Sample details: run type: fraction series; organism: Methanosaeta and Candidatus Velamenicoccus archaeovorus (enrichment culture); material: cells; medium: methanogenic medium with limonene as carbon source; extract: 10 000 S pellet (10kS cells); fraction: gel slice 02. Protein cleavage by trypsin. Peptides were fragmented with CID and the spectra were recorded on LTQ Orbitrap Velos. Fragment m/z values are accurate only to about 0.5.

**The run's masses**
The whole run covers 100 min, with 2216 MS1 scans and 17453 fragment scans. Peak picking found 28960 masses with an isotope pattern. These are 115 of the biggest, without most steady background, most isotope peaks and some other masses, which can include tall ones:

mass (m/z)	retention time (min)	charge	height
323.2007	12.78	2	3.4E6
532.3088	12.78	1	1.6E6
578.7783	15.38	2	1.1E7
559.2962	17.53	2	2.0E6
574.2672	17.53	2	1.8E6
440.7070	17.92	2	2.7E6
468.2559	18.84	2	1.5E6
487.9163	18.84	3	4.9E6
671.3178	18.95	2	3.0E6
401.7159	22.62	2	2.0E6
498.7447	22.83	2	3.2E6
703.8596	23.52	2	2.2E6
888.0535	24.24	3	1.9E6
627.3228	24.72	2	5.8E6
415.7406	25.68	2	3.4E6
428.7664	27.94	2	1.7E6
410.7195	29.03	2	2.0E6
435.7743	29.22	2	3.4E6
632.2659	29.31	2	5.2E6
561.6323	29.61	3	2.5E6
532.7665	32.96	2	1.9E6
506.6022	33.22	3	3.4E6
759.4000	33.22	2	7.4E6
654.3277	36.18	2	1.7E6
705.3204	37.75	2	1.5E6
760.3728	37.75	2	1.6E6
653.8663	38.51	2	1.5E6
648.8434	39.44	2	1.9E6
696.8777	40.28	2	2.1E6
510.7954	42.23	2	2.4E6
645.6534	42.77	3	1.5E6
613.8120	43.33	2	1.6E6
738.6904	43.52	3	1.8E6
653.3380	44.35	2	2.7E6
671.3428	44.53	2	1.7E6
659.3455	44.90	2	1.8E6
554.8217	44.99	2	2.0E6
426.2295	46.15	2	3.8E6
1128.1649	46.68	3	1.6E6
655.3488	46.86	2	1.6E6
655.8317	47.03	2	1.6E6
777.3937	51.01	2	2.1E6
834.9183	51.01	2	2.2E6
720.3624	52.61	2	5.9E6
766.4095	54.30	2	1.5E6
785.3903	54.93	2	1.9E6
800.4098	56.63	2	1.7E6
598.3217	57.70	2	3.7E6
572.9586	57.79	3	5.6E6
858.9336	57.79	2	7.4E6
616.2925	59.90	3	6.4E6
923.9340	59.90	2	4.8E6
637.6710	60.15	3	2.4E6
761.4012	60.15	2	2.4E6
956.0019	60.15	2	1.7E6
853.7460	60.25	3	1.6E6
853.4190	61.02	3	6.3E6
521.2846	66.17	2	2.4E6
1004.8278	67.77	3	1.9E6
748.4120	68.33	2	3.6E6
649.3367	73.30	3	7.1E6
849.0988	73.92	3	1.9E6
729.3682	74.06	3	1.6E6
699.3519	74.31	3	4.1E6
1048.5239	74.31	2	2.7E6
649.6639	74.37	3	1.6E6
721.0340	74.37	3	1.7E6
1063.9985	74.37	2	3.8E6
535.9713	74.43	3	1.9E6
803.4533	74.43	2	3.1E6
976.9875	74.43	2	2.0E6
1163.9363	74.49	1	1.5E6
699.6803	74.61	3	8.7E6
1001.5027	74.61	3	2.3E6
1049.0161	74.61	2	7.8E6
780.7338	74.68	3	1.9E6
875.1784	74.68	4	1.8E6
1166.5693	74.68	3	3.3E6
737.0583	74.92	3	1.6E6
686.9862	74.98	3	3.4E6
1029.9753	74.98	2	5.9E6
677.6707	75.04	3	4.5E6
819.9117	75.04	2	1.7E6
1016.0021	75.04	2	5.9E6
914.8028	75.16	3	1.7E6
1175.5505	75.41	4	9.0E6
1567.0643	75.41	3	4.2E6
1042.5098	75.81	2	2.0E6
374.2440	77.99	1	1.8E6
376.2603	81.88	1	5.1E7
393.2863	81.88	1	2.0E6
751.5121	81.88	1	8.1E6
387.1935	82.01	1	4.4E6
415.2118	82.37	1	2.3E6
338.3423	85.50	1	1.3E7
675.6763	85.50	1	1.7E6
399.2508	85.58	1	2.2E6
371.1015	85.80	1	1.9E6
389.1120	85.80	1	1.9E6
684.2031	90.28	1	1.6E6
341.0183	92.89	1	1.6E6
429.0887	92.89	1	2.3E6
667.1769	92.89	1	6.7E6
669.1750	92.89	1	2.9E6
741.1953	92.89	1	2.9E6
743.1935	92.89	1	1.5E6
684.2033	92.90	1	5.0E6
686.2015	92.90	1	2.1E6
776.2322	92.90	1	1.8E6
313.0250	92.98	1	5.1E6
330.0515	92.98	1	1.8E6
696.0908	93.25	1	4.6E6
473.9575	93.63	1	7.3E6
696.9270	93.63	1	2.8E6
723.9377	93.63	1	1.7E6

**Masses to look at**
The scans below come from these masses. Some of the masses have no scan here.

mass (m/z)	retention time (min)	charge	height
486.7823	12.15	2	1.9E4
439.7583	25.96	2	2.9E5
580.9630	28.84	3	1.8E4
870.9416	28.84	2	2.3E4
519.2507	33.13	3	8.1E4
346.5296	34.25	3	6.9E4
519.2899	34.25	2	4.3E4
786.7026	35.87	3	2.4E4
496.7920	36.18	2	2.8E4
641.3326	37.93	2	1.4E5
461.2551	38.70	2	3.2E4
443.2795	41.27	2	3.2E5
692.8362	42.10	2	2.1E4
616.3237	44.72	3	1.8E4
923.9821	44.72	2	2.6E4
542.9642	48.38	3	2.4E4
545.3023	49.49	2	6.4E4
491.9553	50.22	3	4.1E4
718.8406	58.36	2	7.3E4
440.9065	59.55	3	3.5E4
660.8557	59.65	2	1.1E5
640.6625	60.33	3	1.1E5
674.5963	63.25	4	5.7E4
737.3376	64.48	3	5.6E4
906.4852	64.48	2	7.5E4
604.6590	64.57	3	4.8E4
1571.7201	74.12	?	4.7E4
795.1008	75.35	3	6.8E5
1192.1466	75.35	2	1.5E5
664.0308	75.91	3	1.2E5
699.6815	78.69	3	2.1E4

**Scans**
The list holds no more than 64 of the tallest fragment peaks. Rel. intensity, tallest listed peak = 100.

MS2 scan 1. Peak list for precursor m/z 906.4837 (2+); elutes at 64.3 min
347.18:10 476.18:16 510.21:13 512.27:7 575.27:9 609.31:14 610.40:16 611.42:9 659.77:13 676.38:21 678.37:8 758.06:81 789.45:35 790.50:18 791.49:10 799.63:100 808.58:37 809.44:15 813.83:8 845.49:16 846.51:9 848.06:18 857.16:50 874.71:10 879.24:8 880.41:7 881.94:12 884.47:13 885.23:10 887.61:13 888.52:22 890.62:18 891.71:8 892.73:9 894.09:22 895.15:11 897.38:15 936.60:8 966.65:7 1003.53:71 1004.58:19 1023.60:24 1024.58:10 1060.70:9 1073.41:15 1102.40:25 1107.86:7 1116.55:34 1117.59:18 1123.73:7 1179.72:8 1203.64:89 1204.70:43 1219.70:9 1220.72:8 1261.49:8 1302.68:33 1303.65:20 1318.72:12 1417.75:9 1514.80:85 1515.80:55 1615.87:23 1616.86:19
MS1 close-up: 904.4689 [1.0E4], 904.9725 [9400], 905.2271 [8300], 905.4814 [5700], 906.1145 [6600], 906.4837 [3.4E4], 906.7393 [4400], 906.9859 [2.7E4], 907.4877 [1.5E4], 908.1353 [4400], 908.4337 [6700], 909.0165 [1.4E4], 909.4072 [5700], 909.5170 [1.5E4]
Candidate peptides: {"VPTPDVSLVDLTVEAEK": "99%"}
Fragment assignments: 347.18: y3, 476.18: y4, 575.27: y5, 676.38: y6, 789.45: y7, 1003.53: y9, 1116.55: y10, 1203.64: y11, 1302.68: y12, 1417.75: y13, 1514.80: y14, 758.06: y14 2+, 1615.87: y15, 808.58: y15 2+, 857.16: y16 2+, 510.21: b5, 609.31: b6, 1023.60: b10, 799.63: y15-H2O 2+, 848.06: y16-H2O 2+, 678.37: b7-H2O, 1219.70: b12-H2O, 1318.72: b13-H2O, 897.38: prec-H2O 2+, 790.50: y7 iso1, 1004.58: y9 iso1, 1024.58: b10 iso1, 1117.59: y10 iso1, 1204.70: y11 iso1, 1220.72: b12-H2O iso1, 1303.65: y12 iso1, 1515.80: y14 iso1, 1616.86: y15 iso1

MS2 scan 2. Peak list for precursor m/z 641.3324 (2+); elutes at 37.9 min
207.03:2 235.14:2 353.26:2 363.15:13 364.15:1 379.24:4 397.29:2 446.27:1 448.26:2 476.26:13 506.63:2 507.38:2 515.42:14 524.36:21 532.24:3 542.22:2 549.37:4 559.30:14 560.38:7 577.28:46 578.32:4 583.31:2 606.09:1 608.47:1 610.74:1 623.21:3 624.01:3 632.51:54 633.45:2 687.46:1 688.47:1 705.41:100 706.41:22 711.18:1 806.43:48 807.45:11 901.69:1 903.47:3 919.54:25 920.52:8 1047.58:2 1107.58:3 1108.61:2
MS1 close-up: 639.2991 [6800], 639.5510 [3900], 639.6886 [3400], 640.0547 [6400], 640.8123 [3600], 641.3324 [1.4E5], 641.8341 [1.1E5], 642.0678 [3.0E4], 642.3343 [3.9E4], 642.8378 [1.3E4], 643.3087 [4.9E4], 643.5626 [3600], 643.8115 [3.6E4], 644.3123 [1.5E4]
Candidate peptides: {"AYQLTPTQGFR": "99%"}
Fragment assignments: 379.24: y3, 705.41: y6, 353.26: y6 2+, 806.43: y7, 919.54: y8, 1047.58: y9, 524.36: y9 2+, 235.14: b2, 363.15: b3, 476.26: b4, 577.28: b5, 903.47: b8, 1107.58: b10, 515.42: y9-H2O 2+, 559.30: b5-H2O, 448.26: a4, 549.37: a5, 632.51: prec-H2O 2+, 364.15: b3 iso1, 578.32: b5 iso1, 706.41: y6 iso1, 807.45: y7 iso1, 920.52: y8 iso1, 1108.61: b10 iso1

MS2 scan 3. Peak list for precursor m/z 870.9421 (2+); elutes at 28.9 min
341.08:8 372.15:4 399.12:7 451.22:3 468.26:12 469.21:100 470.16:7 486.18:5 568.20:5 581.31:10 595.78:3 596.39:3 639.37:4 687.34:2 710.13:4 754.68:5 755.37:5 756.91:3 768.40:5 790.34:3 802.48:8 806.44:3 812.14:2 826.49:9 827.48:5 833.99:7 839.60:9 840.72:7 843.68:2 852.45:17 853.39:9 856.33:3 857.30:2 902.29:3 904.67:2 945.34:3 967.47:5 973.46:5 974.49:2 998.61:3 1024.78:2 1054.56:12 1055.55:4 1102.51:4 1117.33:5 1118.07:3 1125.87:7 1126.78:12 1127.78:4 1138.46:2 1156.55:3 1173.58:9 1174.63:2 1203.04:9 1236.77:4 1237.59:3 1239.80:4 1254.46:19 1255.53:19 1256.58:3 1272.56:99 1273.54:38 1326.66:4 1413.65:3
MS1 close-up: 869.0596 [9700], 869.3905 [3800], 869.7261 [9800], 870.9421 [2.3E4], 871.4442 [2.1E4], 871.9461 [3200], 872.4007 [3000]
Candidate peptides: {"IDVSSNASQAEAVPPQK": "99%"}
Fragment assignments: 372.15: y3, 469.21: y4, 568.20: y5, 639.37: y6, 768.40: y7, 839.60: y8, 967.47: y9, 1054.56: y10, 1239.80: y12, 1326.66: y13, 1413.65: y14, 756.91: y15 2+, 687.34: b7, 973.46: b10, 1102.51: b11, 1173.58: b12, 1272.56: b13, 451.22: y4-H2O, 1156.55: b12-NH3, 1254.46: b13-H2O, 1255.53: b13-NH3, 470.16: y4 iso1, 974.49: b10 iso1, 1055.55: y10 iso1, 1174.63: b12 iso1, 1256.58: b13-NH3 iso1, 1273.54: b13 iso1

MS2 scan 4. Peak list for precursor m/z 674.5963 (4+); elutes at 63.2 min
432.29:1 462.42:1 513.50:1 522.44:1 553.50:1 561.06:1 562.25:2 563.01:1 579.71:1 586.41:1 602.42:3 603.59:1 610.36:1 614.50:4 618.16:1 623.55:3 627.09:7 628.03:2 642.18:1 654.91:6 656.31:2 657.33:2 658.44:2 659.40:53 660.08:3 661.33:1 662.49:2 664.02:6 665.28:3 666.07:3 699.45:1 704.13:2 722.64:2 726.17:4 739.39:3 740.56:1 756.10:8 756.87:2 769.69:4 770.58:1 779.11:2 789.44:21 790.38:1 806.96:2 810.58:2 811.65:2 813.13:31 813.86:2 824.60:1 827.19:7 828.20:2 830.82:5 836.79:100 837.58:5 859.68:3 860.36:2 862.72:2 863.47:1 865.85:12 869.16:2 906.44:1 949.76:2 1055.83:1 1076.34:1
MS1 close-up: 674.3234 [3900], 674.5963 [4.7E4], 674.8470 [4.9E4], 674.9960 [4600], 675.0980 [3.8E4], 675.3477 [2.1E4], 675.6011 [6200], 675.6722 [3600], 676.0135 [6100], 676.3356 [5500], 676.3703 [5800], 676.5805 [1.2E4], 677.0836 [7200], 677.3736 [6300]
Candidate peptides: {"TSAAVRPDSSADSVVEEALAHGLAVSR": "99%"}
Fragment assignments: 602.42: y6, 739.39: y7, 726.17: y14 2+, 769.69: y15 2+, 827.19: y16 2+, 862.72: y17 2+, 789.44: y23 3+, 813.13: y24 3+, 836.79: y25 3+, 865.85: y26 3+, 623.55: b13 2+, 665.28: b7-H2O, 603.59: y6 iso1, 740.56: y7 iso1

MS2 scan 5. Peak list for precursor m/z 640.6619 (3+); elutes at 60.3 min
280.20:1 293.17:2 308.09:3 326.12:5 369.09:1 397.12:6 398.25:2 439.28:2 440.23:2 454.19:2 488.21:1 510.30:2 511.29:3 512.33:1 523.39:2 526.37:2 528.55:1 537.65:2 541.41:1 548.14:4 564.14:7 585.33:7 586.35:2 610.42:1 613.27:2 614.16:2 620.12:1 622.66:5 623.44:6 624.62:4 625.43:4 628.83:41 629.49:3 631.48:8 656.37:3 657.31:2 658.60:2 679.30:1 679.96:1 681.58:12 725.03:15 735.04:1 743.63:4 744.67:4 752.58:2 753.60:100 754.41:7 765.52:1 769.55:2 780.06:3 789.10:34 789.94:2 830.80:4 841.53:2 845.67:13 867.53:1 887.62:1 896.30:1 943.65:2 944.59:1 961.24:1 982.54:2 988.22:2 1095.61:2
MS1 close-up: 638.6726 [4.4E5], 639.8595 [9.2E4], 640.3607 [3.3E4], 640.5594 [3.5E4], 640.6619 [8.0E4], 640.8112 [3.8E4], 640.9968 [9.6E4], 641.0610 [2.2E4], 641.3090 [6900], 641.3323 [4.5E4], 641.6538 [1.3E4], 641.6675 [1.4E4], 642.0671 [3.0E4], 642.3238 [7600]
Candidate peptides: {"ETLAGSLNISMEELEKR": "99%"}
Fragment assignments: 511.29: y8 2+, 681.58: y11 2+, 725.03: y12 2+, 753.60: y13 2+, 789.10: y14 2+, 845.67: y15 2+, 564.14: y15 3+, 656.37: y5-H2O, 326.12: b3-H2O, 397.12: b4-H2O, 398.25: b4-H2O iso1, 657.31: y5-H2O iso1

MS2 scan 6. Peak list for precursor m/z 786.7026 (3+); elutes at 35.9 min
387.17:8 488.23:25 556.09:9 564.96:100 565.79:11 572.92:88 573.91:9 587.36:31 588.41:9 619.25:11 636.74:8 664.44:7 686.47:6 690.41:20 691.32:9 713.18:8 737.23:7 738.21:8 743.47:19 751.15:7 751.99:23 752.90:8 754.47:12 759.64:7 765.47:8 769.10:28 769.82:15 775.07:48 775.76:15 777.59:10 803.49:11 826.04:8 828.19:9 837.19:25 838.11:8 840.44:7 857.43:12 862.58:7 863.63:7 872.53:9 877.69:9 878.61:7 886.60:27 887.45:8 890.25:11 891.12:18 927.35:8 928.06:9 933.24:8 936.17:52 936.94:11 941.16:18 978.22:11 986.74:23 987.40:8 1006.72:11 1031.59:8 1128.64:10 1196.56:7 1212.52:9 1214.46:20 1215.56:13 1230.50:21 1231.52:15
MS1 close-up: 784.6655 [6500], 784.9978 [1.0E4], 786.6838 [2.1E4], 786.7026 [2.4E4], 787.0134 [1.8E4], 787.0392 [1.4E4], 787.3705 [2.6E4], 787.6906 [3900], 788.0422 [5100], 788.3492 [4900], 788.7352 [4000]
Candidate peptides: {"TGSSGYQTTQNYGGVNGVVTPDR": "90%"}
Fragment assignments: 387.17: y3, 488.23: y4, 587.36: y5, 686.47: y6, 743.47: y7, 857.43: y8, 837.19: b17 2+, 886.60: b18 2+, 936.17: b19 2+, 986.74: b20 2+, 840.44: y8-NH3, 588.41: y5 iso1

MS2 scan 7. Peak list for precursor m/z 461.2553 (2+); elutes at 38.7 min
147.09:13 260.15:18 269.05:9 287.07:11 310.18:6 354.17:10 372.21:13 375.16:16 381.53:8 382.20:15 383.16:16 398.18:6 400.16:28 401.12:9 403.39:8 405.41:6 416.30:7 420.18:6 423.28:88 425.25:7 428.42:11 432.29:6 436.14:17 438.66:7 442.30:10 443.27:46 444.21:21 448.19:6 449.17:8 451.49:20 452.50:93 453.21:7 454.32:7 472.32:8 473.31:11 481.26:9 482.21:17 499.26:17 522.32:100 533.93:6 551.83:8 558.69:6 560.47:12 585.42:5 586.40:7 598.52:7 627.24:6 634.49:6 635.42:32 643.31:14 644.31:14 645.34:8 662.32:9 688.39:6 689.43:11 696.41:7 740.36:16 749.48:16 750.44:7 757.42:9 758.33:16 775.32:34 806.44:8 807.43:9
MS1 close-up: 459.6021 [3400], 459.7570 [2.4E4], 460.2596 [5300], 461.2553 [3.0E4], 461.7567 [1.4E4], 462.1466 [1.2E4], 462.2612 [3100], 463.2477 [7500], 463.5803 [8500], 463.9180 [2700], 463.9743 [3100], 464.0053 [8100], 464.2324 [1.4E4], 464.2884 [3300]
Candidate peptides: {"N(+0.98)GNLVYLK": "90%"}
Fragment assignments: 147.09: y1, 260.15: y2, 423.28: y3, 522.32: y4, 635.42: y5, 749.48: y6, 806.44: y7, 287.07: b3, 400.16: b4, 499.26: b5, 662.32: b6, 775.32: b7, 269.05: b3-H2O, 382.20: b4-H2O, 383.16: b4-NH3, 481.26: b5-H2O, 482.21: b5-NH3, 757.42: b7-H2O, 758.33: b7-NH3, 372.21: a4, 452.50: prec-H2O 2+, 401.12: b4 iso1, 750.44: y6 iso1

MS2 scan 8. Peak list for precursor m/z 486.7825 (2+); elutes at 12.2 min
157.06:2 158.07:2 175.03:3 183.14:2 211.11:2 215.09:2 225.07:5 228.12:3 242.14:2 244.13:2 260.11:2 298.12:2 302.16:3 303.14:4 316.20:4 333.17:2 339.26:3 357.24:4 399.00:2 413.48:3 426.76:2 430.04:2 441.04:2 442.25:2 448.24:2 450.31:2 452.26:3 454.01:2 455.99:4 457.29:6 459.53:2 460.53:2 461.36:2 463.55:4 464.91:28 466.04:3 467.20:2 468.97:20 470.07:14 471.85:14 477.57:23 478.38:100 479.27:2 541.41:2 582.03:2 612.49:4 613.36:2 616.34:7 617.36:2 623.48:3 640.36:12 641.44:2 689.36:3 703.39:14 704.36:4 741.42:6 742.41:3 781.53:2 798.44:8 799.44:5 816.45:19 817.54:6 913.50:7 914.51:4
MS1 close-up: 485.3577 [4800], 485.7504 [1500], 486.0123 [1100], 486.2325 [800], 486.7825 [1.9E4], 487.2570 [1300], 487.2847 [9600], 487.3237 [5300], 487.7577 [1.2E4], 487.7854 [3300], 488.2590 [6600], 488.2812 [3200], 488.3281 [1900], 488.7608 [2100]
Candidate peptides: {"RISPSVTGR": "99%"}
Fragment assignments: 175.03: y1, 333.17: y3, 260.11: y5 2+, 616.34: y6, 703.39: y7, 816.45: y8, 357.24: b3, 541.41: b5, 640.36: b6, 741.42: b7, 798.44: b8, 158.07: y1-NH3, 316.20: y3-NH3, 339.26: b3-H2O, 242.14: a2, 477.57: prec-H2O 2+, 617.36: y6 iso1, 641.44: b6 iso1, 704.36: y7 iso1, 742.41: b7 iso1, 817.54: y8 iso1

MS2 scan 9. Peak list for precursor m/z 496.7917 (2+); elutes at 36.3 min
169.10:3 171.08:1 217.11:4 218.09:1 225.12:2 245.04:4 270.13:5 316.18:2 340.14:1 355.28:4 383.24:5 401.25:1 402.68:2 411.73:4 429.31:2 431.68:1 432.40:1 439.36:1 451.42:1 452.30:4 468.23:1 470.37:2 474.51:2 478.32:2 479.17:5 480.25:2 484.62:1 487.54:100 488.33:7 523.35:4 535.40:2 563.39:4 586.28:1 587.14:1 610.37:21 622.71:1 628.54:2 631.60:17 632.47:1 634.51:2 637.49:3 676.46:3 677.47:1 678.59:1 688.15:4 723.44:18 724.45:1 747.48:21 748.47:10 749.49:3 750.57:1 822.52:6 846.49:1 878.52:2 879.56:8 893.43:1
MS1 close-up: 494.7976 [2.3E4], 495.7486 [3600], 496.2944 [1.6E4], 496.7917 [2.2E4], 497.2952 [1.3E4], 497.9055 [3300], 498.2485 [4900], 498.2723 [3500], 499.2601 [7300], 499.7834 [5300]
Candidate peptides: {"IGVLSAYAAK": "99%"}
Fragment assignments: 610.37: y6, 723.44: y7, 822.52: y8, 411.73: y8 2+, 879.56: y9, 270.13: b3, 383.24: b4, 355.28: a4, 676.46: a7, 747.48: a8, 487.54: prec-H2O 2+, 724.45: y7 iso1

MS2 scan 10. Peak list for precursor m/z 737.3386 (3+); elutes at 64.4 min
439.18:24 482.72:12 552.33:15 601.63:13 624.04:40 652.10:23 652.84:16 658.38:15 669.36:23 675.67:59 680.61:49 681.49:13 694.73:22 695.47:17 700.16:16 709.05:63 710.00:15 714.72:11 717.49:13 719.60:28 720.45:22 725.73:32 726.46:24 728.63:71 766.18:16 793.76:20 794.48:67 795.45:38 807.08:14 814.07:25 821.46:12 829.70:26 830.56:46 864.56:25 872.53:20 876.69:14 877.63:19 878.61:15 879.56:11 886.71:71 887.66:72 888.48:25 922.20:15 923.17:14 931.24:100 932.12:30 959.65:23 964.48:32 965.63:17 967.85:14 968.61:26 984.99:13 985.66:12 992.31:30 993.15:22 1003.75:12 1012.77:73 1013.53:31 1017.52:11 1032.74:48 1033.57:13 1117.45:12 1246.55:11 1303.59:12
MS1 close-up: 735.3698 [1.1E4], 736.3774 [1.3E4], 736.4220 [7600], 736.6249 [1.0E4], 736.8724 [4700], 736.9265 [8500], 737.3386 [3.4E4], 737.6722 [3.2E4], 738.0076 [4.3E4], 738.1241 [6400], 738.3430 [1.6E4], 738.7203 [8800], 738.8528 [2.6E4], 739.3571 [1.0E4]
Candidate peptides: {"DAYSFDRDFEGLNQIYEK": "99%"}
Fragment assignments: 439.18: y3, 552.33: y4, 680.61: y5, 794.48: y6, 964.48: y8, 814.07: y13 2+, 887.66: y14 2+, 931.24: y15 2+, 1012.77: y16 2+, 675.67: y16 3+, 1117.45: b9, 1246.55: b10, 624.04: b10 2+, 1303.59: b11, 709.05: b12 2+, 766.18: b13 2+, 886.71: b15 2+, 967.85: b16 2+, 1032.74: b17 2+, 877.63: b15-H2O 2+, 681.49: y5 iso1, 795.45: y6 iso1, 965.63: y8 iso1

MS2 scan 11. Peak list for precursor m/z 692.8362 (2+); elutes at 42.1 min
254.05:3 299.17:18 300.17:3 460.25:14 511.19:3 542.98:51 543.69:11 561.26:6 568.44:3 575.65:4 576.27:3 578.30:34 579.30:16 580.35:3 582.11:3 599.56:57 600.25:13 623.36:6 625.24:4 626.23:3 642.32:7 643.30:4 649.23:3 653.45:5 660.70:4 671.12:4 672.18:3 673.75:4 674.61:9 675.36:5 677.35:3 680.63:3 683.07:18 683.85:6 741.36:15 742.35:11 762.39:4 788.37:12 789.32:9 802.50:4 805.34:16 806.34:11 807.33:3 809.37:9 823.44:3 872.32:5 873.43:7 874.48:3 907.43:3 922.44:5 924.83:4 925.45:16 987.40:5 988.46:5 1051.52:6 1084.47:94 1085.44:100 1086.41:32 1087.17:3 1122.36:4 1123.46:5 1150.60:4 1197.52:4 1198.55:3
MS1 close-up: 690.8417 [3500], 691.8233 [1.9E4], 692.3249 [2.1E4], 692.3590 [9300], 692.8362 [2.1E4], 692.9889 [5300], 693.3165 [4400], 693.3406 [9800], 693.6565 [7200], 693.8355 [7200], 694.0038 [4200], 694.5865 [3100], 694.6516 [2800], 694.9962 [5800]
Candidate peptides: {"AYVELDAYPDTK": "90%"}
Fragment assignments: 460.25: y4, 623.36: y5, 809.37: y7, 922.44: y8, 1051.52: y9, 1150.60: y10, 576.27: b5, 762.39: b7, 925.45: b8, 677.35: y6-NH3, 907.43: b8-H2O

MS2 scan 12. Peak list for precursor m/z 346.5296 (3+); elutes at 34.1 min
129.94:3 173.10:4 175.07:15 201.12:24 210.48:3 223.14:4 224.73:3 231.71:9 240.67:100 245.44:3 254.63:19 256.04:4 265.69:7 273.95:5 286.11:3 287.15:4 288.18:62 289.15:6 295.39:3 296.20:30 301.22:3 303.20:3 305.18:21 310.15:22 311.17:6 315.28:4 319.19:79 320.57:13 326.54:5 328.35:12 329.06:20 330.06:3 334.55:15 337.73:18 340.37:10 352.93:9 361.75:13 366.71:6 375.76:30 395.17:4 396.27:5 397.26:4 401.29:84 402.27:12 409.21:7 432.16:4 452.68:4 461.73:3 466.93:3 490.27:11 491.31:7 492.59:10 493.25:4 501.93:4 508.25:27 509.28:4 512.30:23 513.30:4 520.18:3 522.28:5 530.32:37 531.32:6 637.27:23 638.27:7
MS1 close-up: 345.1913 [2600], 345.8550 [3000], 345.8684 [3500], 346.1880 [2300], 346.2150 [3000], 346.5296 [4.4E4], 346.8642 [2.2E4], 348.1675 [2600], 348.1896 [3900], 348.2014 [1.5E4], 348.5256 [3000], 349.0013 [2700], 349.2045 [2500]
Candidate peptides: {"DGHVVELLR": "99%"}
Fragment assignments: 175.07: y1, 288.18: y2, 401.29: y3, 201.12: y3 2+, 530.32: y4, 265.69: y4 2+, 315.28: y5 2+, 461.73: y8 2+, 173.10: b2, 310.15: b3, 409.21: b4, 508.25: b5, 254.63: b5 2+, 637.27: b6, 319.19: b6 2+, 375.76: b7 2+, 512.30: y4-H2O, 490.27: b5-H2O, 402.27: y3 iso1, 509.28: b5 iso1, 531.32: y4 iso1, 638.27: b6 iso1

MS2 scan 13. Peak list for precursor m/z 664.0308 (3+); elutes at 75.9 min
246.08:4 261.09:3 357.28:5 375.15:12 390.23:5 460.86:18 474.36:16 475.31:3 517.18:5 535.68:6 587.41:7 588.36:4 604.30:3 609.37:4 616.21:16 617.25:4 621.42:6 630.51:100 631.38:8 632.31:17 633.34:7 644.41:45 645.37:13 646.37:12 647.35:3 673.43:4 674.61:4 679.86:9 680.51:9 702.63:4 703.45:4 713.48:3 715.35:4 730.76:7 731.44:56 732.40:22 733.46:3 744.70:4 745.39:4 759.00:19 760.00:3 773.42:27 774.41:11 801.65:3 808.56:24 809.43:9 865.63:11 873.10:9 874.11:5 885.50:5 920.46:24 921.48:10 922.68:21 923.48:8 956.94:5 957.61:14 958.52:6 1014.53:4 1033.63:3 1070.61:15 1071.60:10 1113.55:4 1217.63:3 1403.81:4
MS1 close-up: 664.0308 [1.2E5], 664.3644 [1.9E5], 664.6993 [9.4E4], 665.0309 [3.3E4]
Candidate peptides: {"LFELEVPEIFEGIVEVK": "99%"}
Fragment assignments: 246.08: y2, 375.15: y3, 474.36: y4, 587.41: y5, 644.41: y6, 773.42: y7, 920.46: y8, 460.86: y8 2+, 1033.63: y9, 630.51: y11 2+, 679.86: y12 2+, 744.70: y13 2+, 865.63: y15 2+, 261.09: b2, 390.23: b3, 632.31: b5, 731.44: b6, 957.61: b8, 1070.61: b9, 1217.63: b10, 609.37: b10 2+, 1403.81: b12, 759.00: b13 2+, 808.56: b14 2+, 873.10: b15 2+, 922.68: b16 2+, 357.28: y3-H2O, 621.42: y11-H2O 2+, 713.48: b6-H2O, 604.30: a5, 633.34: b5 iso1, 645.37: y6 iso1, 732.40: b6 iso1, 774.41: y7 iso1, 921.48: y8 iso1, 958.52: b8 iso1, 1071.60: b9 iso1

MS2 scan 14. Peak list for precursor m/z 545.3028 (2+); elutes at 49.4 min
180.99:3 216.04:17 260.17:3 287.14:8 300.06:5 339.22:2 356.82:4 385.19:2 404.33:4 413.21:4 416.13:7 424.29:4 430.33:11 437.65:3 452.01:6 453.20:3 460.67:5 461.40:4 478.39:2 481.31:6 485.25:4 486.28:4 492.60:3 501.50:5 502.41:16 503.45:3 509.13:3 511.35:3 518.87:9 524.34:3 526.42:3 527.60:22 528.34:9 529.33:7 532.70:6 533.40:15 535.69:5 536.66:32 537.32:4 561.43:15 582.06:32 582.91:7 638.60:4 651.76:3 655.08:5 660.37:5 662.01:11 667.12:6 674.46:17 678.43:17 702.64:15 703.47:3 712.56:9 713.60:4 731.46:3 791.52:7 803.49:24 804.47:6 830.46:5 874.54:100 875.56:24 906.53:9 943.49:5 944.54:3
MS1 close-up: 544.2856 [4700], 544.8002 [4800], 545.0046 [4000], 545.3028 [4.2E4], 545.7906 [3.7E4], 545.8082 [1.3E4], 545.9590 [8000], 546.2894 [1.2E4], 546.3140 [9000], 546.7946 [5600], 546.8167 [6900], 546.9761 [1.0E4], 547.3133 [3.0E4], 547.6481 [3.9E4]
Candidate peptides: {"SQAEIMGLLK": "99%"}
Fragment assignments: 260.17: y2, 430.33: y4, 561.43: y5, 674.46: y6, 803.49: y7, 874.54: y8, 216.04: b2, 287.14: b3, 416.13: b4, 529.33: b5, 660.37: b6, 830.46: b8, 943.49: b9, 511.35: b5-H2O, 536.66: prec-H2O 2+, 804.47: y7 iso1, 875.56: y8 iso1, 944.54: b9 iso1

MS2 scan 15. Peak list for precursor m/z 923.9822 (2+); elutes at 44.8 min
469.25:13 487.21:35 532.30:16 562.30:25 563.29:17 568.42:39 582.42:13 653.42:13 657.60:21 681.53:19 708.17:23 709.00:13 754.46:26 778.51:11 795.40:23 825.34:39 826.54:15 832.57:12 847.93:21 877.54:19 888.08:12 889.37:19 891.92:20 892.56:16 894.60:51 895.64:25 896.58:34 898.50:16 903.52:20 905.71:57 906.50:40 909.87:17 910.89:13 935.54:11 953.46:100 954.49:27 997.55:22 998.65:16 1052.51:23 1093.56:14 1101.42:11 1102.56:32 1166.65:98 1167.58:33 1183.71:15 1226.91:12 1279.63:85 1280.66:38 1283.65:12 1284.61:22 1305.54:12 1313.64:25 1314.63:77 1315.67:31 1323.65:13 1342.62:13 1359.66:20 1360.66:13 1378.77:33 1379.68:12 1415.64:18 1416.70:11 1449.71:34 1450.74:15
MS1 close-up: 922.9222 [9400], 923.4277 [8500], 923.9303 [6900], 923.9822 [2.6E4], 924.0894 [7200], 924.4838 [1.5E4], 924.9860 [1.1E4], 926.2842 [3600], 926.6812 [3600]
Candidate peptides: {"LAGGVAVINVGAATETEM(+15.99)K": "99%"}
Fragment assignments: 653.42: y5, 754.46: y6, 825.34: y7, 896.58: y8, 953.46: y9, 1052.51: y10, 1166.65: y11, 1279.63: y12, 1378.77: y13, 1449.71: y14, 469.25: b6, 568.42: b7, 681.53: b8, 894.60: b10, 1093.56: b13, 1323.65: b15, 778.51: b9-NH3, 877.54: b10-NH3, 826.54: y7 iso1, 895.64: b10 iso1, 954.49: y9 iso1, 1167.58: y11 iso1, 1280.66: y12 iso1, 1379.68: y13 iso1, 1450.74: y14 iso1

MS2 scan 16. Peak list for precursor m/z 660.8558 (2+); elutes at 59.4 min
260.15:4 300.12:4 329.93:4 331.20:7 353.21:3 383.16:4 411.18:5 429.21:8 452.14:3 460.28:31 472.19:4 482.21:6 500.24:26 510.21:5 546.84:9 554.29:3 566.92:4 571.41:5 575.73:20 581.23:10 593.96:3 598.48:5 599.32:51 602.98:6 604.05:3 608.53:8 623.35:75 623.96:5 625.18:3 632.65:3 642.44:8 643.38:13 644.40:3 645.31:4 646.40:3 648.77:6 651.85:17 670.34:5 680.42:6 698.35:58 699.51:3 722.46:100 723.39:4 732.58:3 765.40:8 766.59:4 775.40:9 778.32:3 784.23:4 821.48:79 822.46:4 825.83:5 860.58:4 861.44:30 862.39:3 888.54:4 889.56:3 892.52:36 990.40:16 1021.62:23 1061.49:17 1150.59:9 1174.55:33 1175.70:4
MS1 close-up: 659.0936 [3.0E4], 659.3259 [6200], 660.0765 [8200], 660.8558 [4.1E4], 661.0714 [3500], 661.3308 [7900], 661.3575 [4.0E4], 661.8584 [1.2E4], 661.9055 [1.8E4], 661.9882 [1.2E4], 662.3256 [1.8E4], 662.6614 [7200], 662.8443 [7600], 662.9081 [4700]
Candidate peptides: {"GLEEAVVYEALK": "99%"}
Fragment assignments: 260.15: y2, 331.20: y3, 460.28: y4, 623.35: y5, 722.46: y6, 821.48: y7, 892.52: y8, 1021.62: y9, 1150.59: y10, 575.73: y10 2+, 300.12: b3, 429.21: b4, 500.24: b5, 599.32: b6, 698.35: b7, 861.44: b8, 990.40: b9, 1061.49: b10, 1174.55: b11, 411.18: b4-H2O, 482.21: b5-H2O, 581.23: b6-H2O, 680.42: b7-H2O, 472.19: a5, 670.34: a7, 651.85: prec-H2O 2+, 699.51: b7 iso1, 723.39: y6 iso1, 822.46: y7 iso1, 862.39: b8 iso1, 1175.70: b11 iso1

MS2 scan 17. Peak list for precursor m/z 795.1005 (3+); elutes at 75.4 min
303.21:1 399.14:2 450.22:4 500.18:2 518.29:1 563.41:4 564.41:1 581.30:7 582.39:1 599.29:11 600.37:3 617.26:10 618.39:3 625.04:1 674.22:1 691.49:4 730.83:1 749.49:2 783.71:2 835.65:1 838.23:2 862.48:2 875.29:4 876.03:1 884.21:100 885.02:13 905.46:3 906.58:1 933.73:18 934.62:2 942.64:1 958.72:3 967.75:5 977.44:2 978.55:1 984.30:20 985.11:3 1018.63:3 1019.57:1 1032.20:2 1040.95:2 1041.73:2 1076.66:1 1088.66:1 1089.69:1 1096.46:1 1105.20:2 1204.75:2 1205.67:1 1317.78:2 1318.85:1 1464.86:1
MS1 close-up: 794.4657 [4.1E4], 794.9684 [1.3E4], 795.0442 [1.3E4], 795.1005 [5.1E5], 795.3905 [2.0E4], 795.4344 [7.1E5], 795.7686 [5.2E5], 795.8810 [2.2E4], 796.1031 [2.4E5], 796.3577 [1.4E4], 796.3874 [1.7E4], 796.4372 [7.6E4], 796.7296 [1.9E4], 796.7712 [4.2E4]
Candidate peptides: {"DTSLTVPPGIEGVVIDVQIFQR": "99%"}
Fragment assignments: 450.22: y3, 563.41: y4, 691.49: y5, 905.46: y7, 1018.63: y8, 884.21: y16 2+, 933.73: y17 2+, 984.30: y18 2+, 617.26: b6, 967.75: b19 2+, 1105.20: b21 2+, 500.18: b5-H2O, 599.29: b6-H2O, 958.72: b19-H2O 2+, 564.41: y4 iso1, 600.37: b6-H2O iso1, 618.39: b6 iso1, 906.58: y7 iso1, 1019.57: y8 iso1

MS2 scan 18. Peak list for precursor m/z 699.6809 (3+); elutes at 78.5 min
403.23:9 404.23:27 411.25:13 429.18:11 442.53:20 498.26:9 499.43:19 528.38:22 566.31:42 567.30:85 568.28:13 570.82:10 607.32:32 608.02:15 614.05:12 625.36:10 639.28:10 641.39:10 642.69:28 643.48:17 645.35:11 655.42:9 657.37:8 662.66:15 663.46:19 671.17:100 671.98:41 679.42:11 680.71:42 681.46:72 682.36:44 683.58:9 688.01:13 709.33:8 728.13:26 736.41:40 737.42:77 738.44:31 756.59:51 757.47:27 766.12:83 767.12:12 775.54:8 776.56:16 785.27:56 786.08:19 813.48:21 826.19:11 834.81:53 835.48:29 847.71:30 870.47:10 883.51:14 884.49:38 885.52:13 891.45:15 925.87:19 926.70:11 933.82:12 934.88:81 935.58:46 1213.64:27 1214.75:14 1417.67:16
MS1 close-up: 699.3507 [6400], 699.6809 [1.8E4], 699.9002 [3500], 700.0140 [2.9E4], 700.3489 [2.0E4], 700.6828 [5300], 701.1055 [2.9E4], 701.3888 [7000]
Candidate peptides: unknown

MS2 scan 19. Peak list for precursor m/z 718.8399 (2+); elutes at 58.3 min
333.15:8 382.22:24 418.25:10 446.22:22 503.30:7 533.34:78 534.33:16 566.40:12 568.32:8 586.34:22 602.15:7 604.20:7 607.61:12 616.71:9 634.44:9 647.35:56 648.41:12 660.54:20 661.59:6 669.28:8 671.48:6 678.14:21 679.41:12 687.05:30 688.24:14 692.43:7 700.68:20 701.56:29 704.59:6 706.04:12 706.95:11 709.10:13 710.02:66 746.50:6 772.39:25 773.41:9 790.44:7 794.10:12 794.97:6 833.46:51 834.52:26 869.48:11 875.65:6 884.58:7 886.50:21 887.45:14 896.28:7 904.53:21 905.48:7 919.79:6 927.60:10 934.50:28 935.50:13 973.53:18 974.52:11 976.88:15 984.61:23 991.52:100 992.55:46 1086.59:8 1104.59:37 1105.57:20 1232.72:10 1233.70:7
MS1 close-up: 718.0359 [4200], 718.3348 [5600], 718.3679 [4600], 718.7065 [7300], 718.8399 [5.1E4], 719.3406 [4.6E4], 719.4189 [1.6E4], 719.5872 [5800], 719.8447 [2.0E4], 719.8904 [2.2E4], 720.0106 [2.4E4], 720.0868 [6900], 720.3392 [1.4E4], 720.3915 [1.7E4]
Candidate peptides: {"GM(+15.99)GALGTWNPFGGR": "99%"}
Fragment assignments: 533.34: y5, 647.35: y6, 833.46: y7, 934.50: y8, 991.52: y9, 1104.59: y10, 1232.72: y12, 333.15: b4, 446.22: b5, 503.30: b6, 604.20: b7, 790.44: b8, 904.53: b9, 1086.59: y10-H2O, 586.34: b7-H2O, 772.39: b8-H2O, 886.50: b9-H2O, 418.25: a5 or y4-H2O, 973.53: y9-H2O or a10, 710.02: prec-H2O 2+, 534.33: y5 iso1, 648.41: y6 iso1, 773.41: b8-H2O iso1, 834.52: y7 iso1, 905.48: b9 iso1, 935.50: y8 iso1, 992.55: y9 iso1, 1105.57: y10 iso1, 1233.70: y12 iso1

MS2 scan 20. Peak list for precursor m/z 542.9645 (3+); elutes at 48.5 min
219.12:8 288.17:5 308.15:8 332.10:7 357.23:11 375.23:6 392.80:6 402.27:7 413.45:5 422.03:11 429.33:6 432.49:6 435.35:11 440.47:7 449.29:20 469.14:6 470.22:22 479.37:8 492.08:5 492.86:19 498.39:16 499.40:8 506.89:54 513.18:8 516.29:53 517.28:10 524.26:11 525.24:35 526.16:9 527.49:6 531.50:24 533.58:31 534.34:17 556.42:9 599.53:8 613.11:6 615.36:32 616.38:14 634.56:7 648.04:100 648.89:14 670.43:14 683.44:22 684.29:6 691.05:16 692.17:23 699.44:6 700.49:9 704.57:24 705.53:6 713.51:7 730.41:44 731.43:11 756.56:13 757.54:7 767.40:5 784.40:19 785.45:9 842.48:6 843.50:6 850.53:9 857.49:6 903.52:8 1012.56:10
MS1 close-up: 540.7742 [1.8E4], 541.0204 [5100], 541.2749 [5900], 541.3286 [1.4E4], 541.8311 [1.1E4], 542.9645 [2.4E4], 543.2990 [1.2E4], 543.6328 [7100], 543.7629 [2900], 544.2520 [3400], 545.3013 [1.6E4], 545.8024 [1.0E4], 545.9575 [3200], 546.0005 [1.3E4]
Candidate peptides: {"VKVDDLNLDVNNIR": "99%"}
Fragment assignments: 288.17: y2, 402.27: y3, 516.29: y4, 615.36: y5, 308.15: y5 2+, 730.41: y6, 843.50: y7, 479.37: y8 2+, 700.49: y12 2+, 670.43: b6, 784.40: b7, 392.80: b7 2+, 449.29: b8 2+, 1012.56: b9, 506.89: b9 2+, 556.42: b10 2+, 470.22: y8-H2O 2+, 767.40: b7-NH3, 517.28: y4 iso1, 616.38: y5 iso1, 731.43: y6 iso1, 785.45: b7 iso1

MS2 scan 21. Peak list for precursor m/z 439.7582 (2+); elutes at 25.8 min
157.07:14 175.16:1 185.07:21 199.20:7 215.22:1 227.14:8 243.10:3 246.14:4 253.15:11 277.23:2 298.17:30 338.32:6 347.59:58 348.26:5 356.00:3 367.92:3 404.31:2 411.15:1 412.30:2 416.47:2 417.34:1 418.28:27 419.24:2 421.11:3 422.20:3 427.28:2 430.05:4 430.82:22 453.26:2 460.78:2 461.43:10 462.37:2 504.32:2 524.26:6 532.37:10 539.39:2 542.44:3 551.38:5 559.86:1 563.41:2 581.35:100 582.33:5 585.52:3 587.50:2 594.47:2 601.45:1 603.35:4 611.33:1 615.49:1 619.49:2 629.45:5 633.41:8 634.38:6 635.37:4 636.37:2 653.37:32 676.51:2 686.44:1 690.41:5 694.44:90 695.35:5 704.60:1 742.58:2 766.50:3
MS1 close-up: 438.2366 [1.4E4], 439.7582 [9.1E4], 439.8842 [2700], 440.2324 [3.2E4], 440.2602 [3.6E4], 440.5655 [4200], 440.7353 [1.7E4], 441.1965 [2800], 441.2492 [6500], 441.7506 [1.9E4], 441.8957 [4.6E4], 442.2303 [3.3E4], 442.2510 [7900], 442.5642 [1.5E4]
Candidate peptides: {"ALIYATAR": "99%"}
Fragment assignments: 246.14: y2, 418.28: y4, 581.35: y5, 694.44: y6, 347.59: y6 2+, 404.31: y7 2+, 185.07: b2, 298.17: b3, 461.43: b4, 532.37: b5, 633.41: b6, 504.32: a5, 157.07: y1-H2O or a2, 430.82: prec-H2O 2+, 419.24: y4 iso1, 462.37: b4 iso1, 582.33: y5 iso1, 695.35: y6 iso1

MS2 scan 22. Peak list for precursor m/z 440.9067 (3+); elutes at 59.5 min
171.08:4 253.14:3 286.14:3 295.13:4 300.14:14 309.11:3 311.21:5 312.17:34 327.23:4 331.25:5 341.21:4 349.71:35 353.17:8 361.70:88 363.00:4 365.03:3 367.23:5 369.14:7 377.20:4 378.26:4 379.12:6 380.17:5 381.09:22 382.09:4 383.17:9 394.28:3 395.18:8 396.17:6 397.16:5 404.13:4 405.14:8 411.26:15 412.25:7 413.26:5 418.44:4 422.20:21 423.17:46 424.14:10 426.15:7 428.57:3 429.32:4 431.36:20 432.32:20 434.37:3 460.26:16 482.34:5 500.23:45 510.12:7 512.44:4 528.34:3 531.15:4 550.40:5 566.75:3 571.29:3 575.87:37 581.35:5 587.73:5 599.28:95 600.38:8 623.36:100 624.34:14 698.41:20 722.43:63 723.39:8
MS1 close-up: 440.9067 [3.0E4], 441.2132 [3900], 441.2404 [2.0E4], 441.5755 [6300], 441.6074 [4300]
The same neutral mass as scan 16, at another charge and at about the same time. Shared peaks include scan 16's b5, b6, b7, y3, y4, y5, y6 and y10 2+.
Candidate peptides: {"GLEEAVVYEALK": "99%"}
Fragment assignments: 331.25: y3, 460.26: y4, 623.36: y5, 312.17: y5 2+, 722.43: y6, 361.70: y6 2+, 575.87: y10 2+, 171.08: b2, 300.14: b3, 500.23: b5, 599.28: b6, 698.41: b7, 349.71: b7 2+, 431.36: b8 2+, 422.20: b8-H2O 2+, 411.26: y7 2+ or b4-H2O, 600.38: b6 iso1, 624.34: y5 iso1, 723.39: y6 iso1

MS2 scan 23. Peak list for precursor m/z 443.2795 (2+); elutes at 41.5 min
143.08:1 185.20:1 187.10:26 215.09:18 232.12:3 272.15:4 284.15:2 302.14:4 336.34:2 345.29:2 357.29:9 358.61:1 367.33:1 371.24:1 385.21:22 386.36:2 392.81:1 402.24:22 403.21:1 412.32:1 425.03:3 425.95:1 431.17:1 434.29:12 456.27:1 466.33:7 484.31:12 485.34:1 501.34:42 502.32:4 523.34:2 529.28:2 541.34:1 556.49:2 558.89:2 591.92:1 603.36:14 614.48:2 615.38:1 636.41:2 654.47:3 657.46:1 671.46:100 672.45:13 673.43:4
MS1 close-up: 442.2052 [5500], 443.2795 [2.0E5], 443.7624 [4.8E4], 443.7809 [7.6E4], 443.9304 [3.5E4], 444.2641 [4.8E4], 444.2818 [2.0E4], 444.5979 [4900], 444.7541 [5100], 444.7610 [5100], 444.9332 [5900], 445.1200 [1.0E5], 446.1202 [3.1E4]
Candidate peptides: {"TIGIVGLGR": "99%"}
Fragment assignments: 232.12: y2, 345.29: y3, 402.24: y4, 501.34: y5, 614.48: y6, 671.46: y7, 215.09: b2, 272.15: b3, 385.21: b4, 484.31: b5, 466.33: b5-H2O, 187.10: a2, 357.29: a4, 434.29: prec-H2O 2+, 386.36: b4 iso1, 403.21: y4 iso1, 485.34: b5 iso1, 502.32: y5 iso1, 615.38: y6 iso1, 672.45: y7 iso1

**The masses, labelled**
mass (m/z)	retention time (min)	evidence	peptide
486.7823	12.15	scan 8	RISPSVTGR
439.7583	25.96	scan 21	ALIYATAR
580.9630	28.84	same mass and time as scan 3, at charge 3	IDVSSNASQAEAVPPQK
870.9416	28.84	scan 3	IDVSSNASQAEAVPPQK
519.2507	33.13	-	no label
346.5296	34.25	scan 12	DGHVVELLR
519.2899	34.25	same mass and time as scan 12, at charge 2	DGHVVELLR
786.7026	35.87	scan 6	TGSSGYQTTQNYGGVNGVVTPDR
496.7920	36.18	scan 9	IGVLSAYAAK
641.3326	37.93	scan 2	AYQLTPTQGFR
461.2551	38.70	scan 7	N(+0.98)GNLVYLK
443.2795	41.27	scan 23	TIGIVGLGR
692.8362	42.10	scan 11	AYVELDAYPDTK
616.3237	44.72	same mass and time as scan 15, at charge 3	LAGGVAVINVGAATETEM(+15.99)K
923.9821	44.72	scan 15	LAGGVAVINVGAATETEM(+15.99)K
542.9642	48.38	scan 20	VKVDDLNLDVNNIR
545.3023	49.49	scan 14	SQAEIMGLLK
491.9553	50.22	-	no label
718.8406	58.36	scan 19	GM(+15.99)GALGTWNPFGGR
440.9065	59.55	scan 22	GLEEAVVYEALK
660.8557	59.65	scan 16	GLEEAVVYEALK
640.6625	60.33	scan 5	ETLAGSLNISMEELEKR
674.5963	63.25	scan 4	TSAAVRPDSSADSVVEEALAHGLAVSR
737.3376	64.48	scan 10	DAYSFDRDFEGLNQIYEK
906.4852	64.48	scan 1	VPTPDVSLVDLTVEAEK
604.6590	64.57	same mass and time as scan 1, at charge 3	VPTPDVSLVDLTVEAEK
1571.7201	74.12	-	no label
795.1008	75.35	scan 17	DTSLTVPPGIEGVVIDVQIFQR
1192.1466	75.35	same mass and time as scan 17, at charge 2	DTSLTVPPGIEGVVIDVQIFQR
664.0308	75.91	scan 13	LFELEVPEIFEGIVEVK
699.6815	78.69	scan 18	no label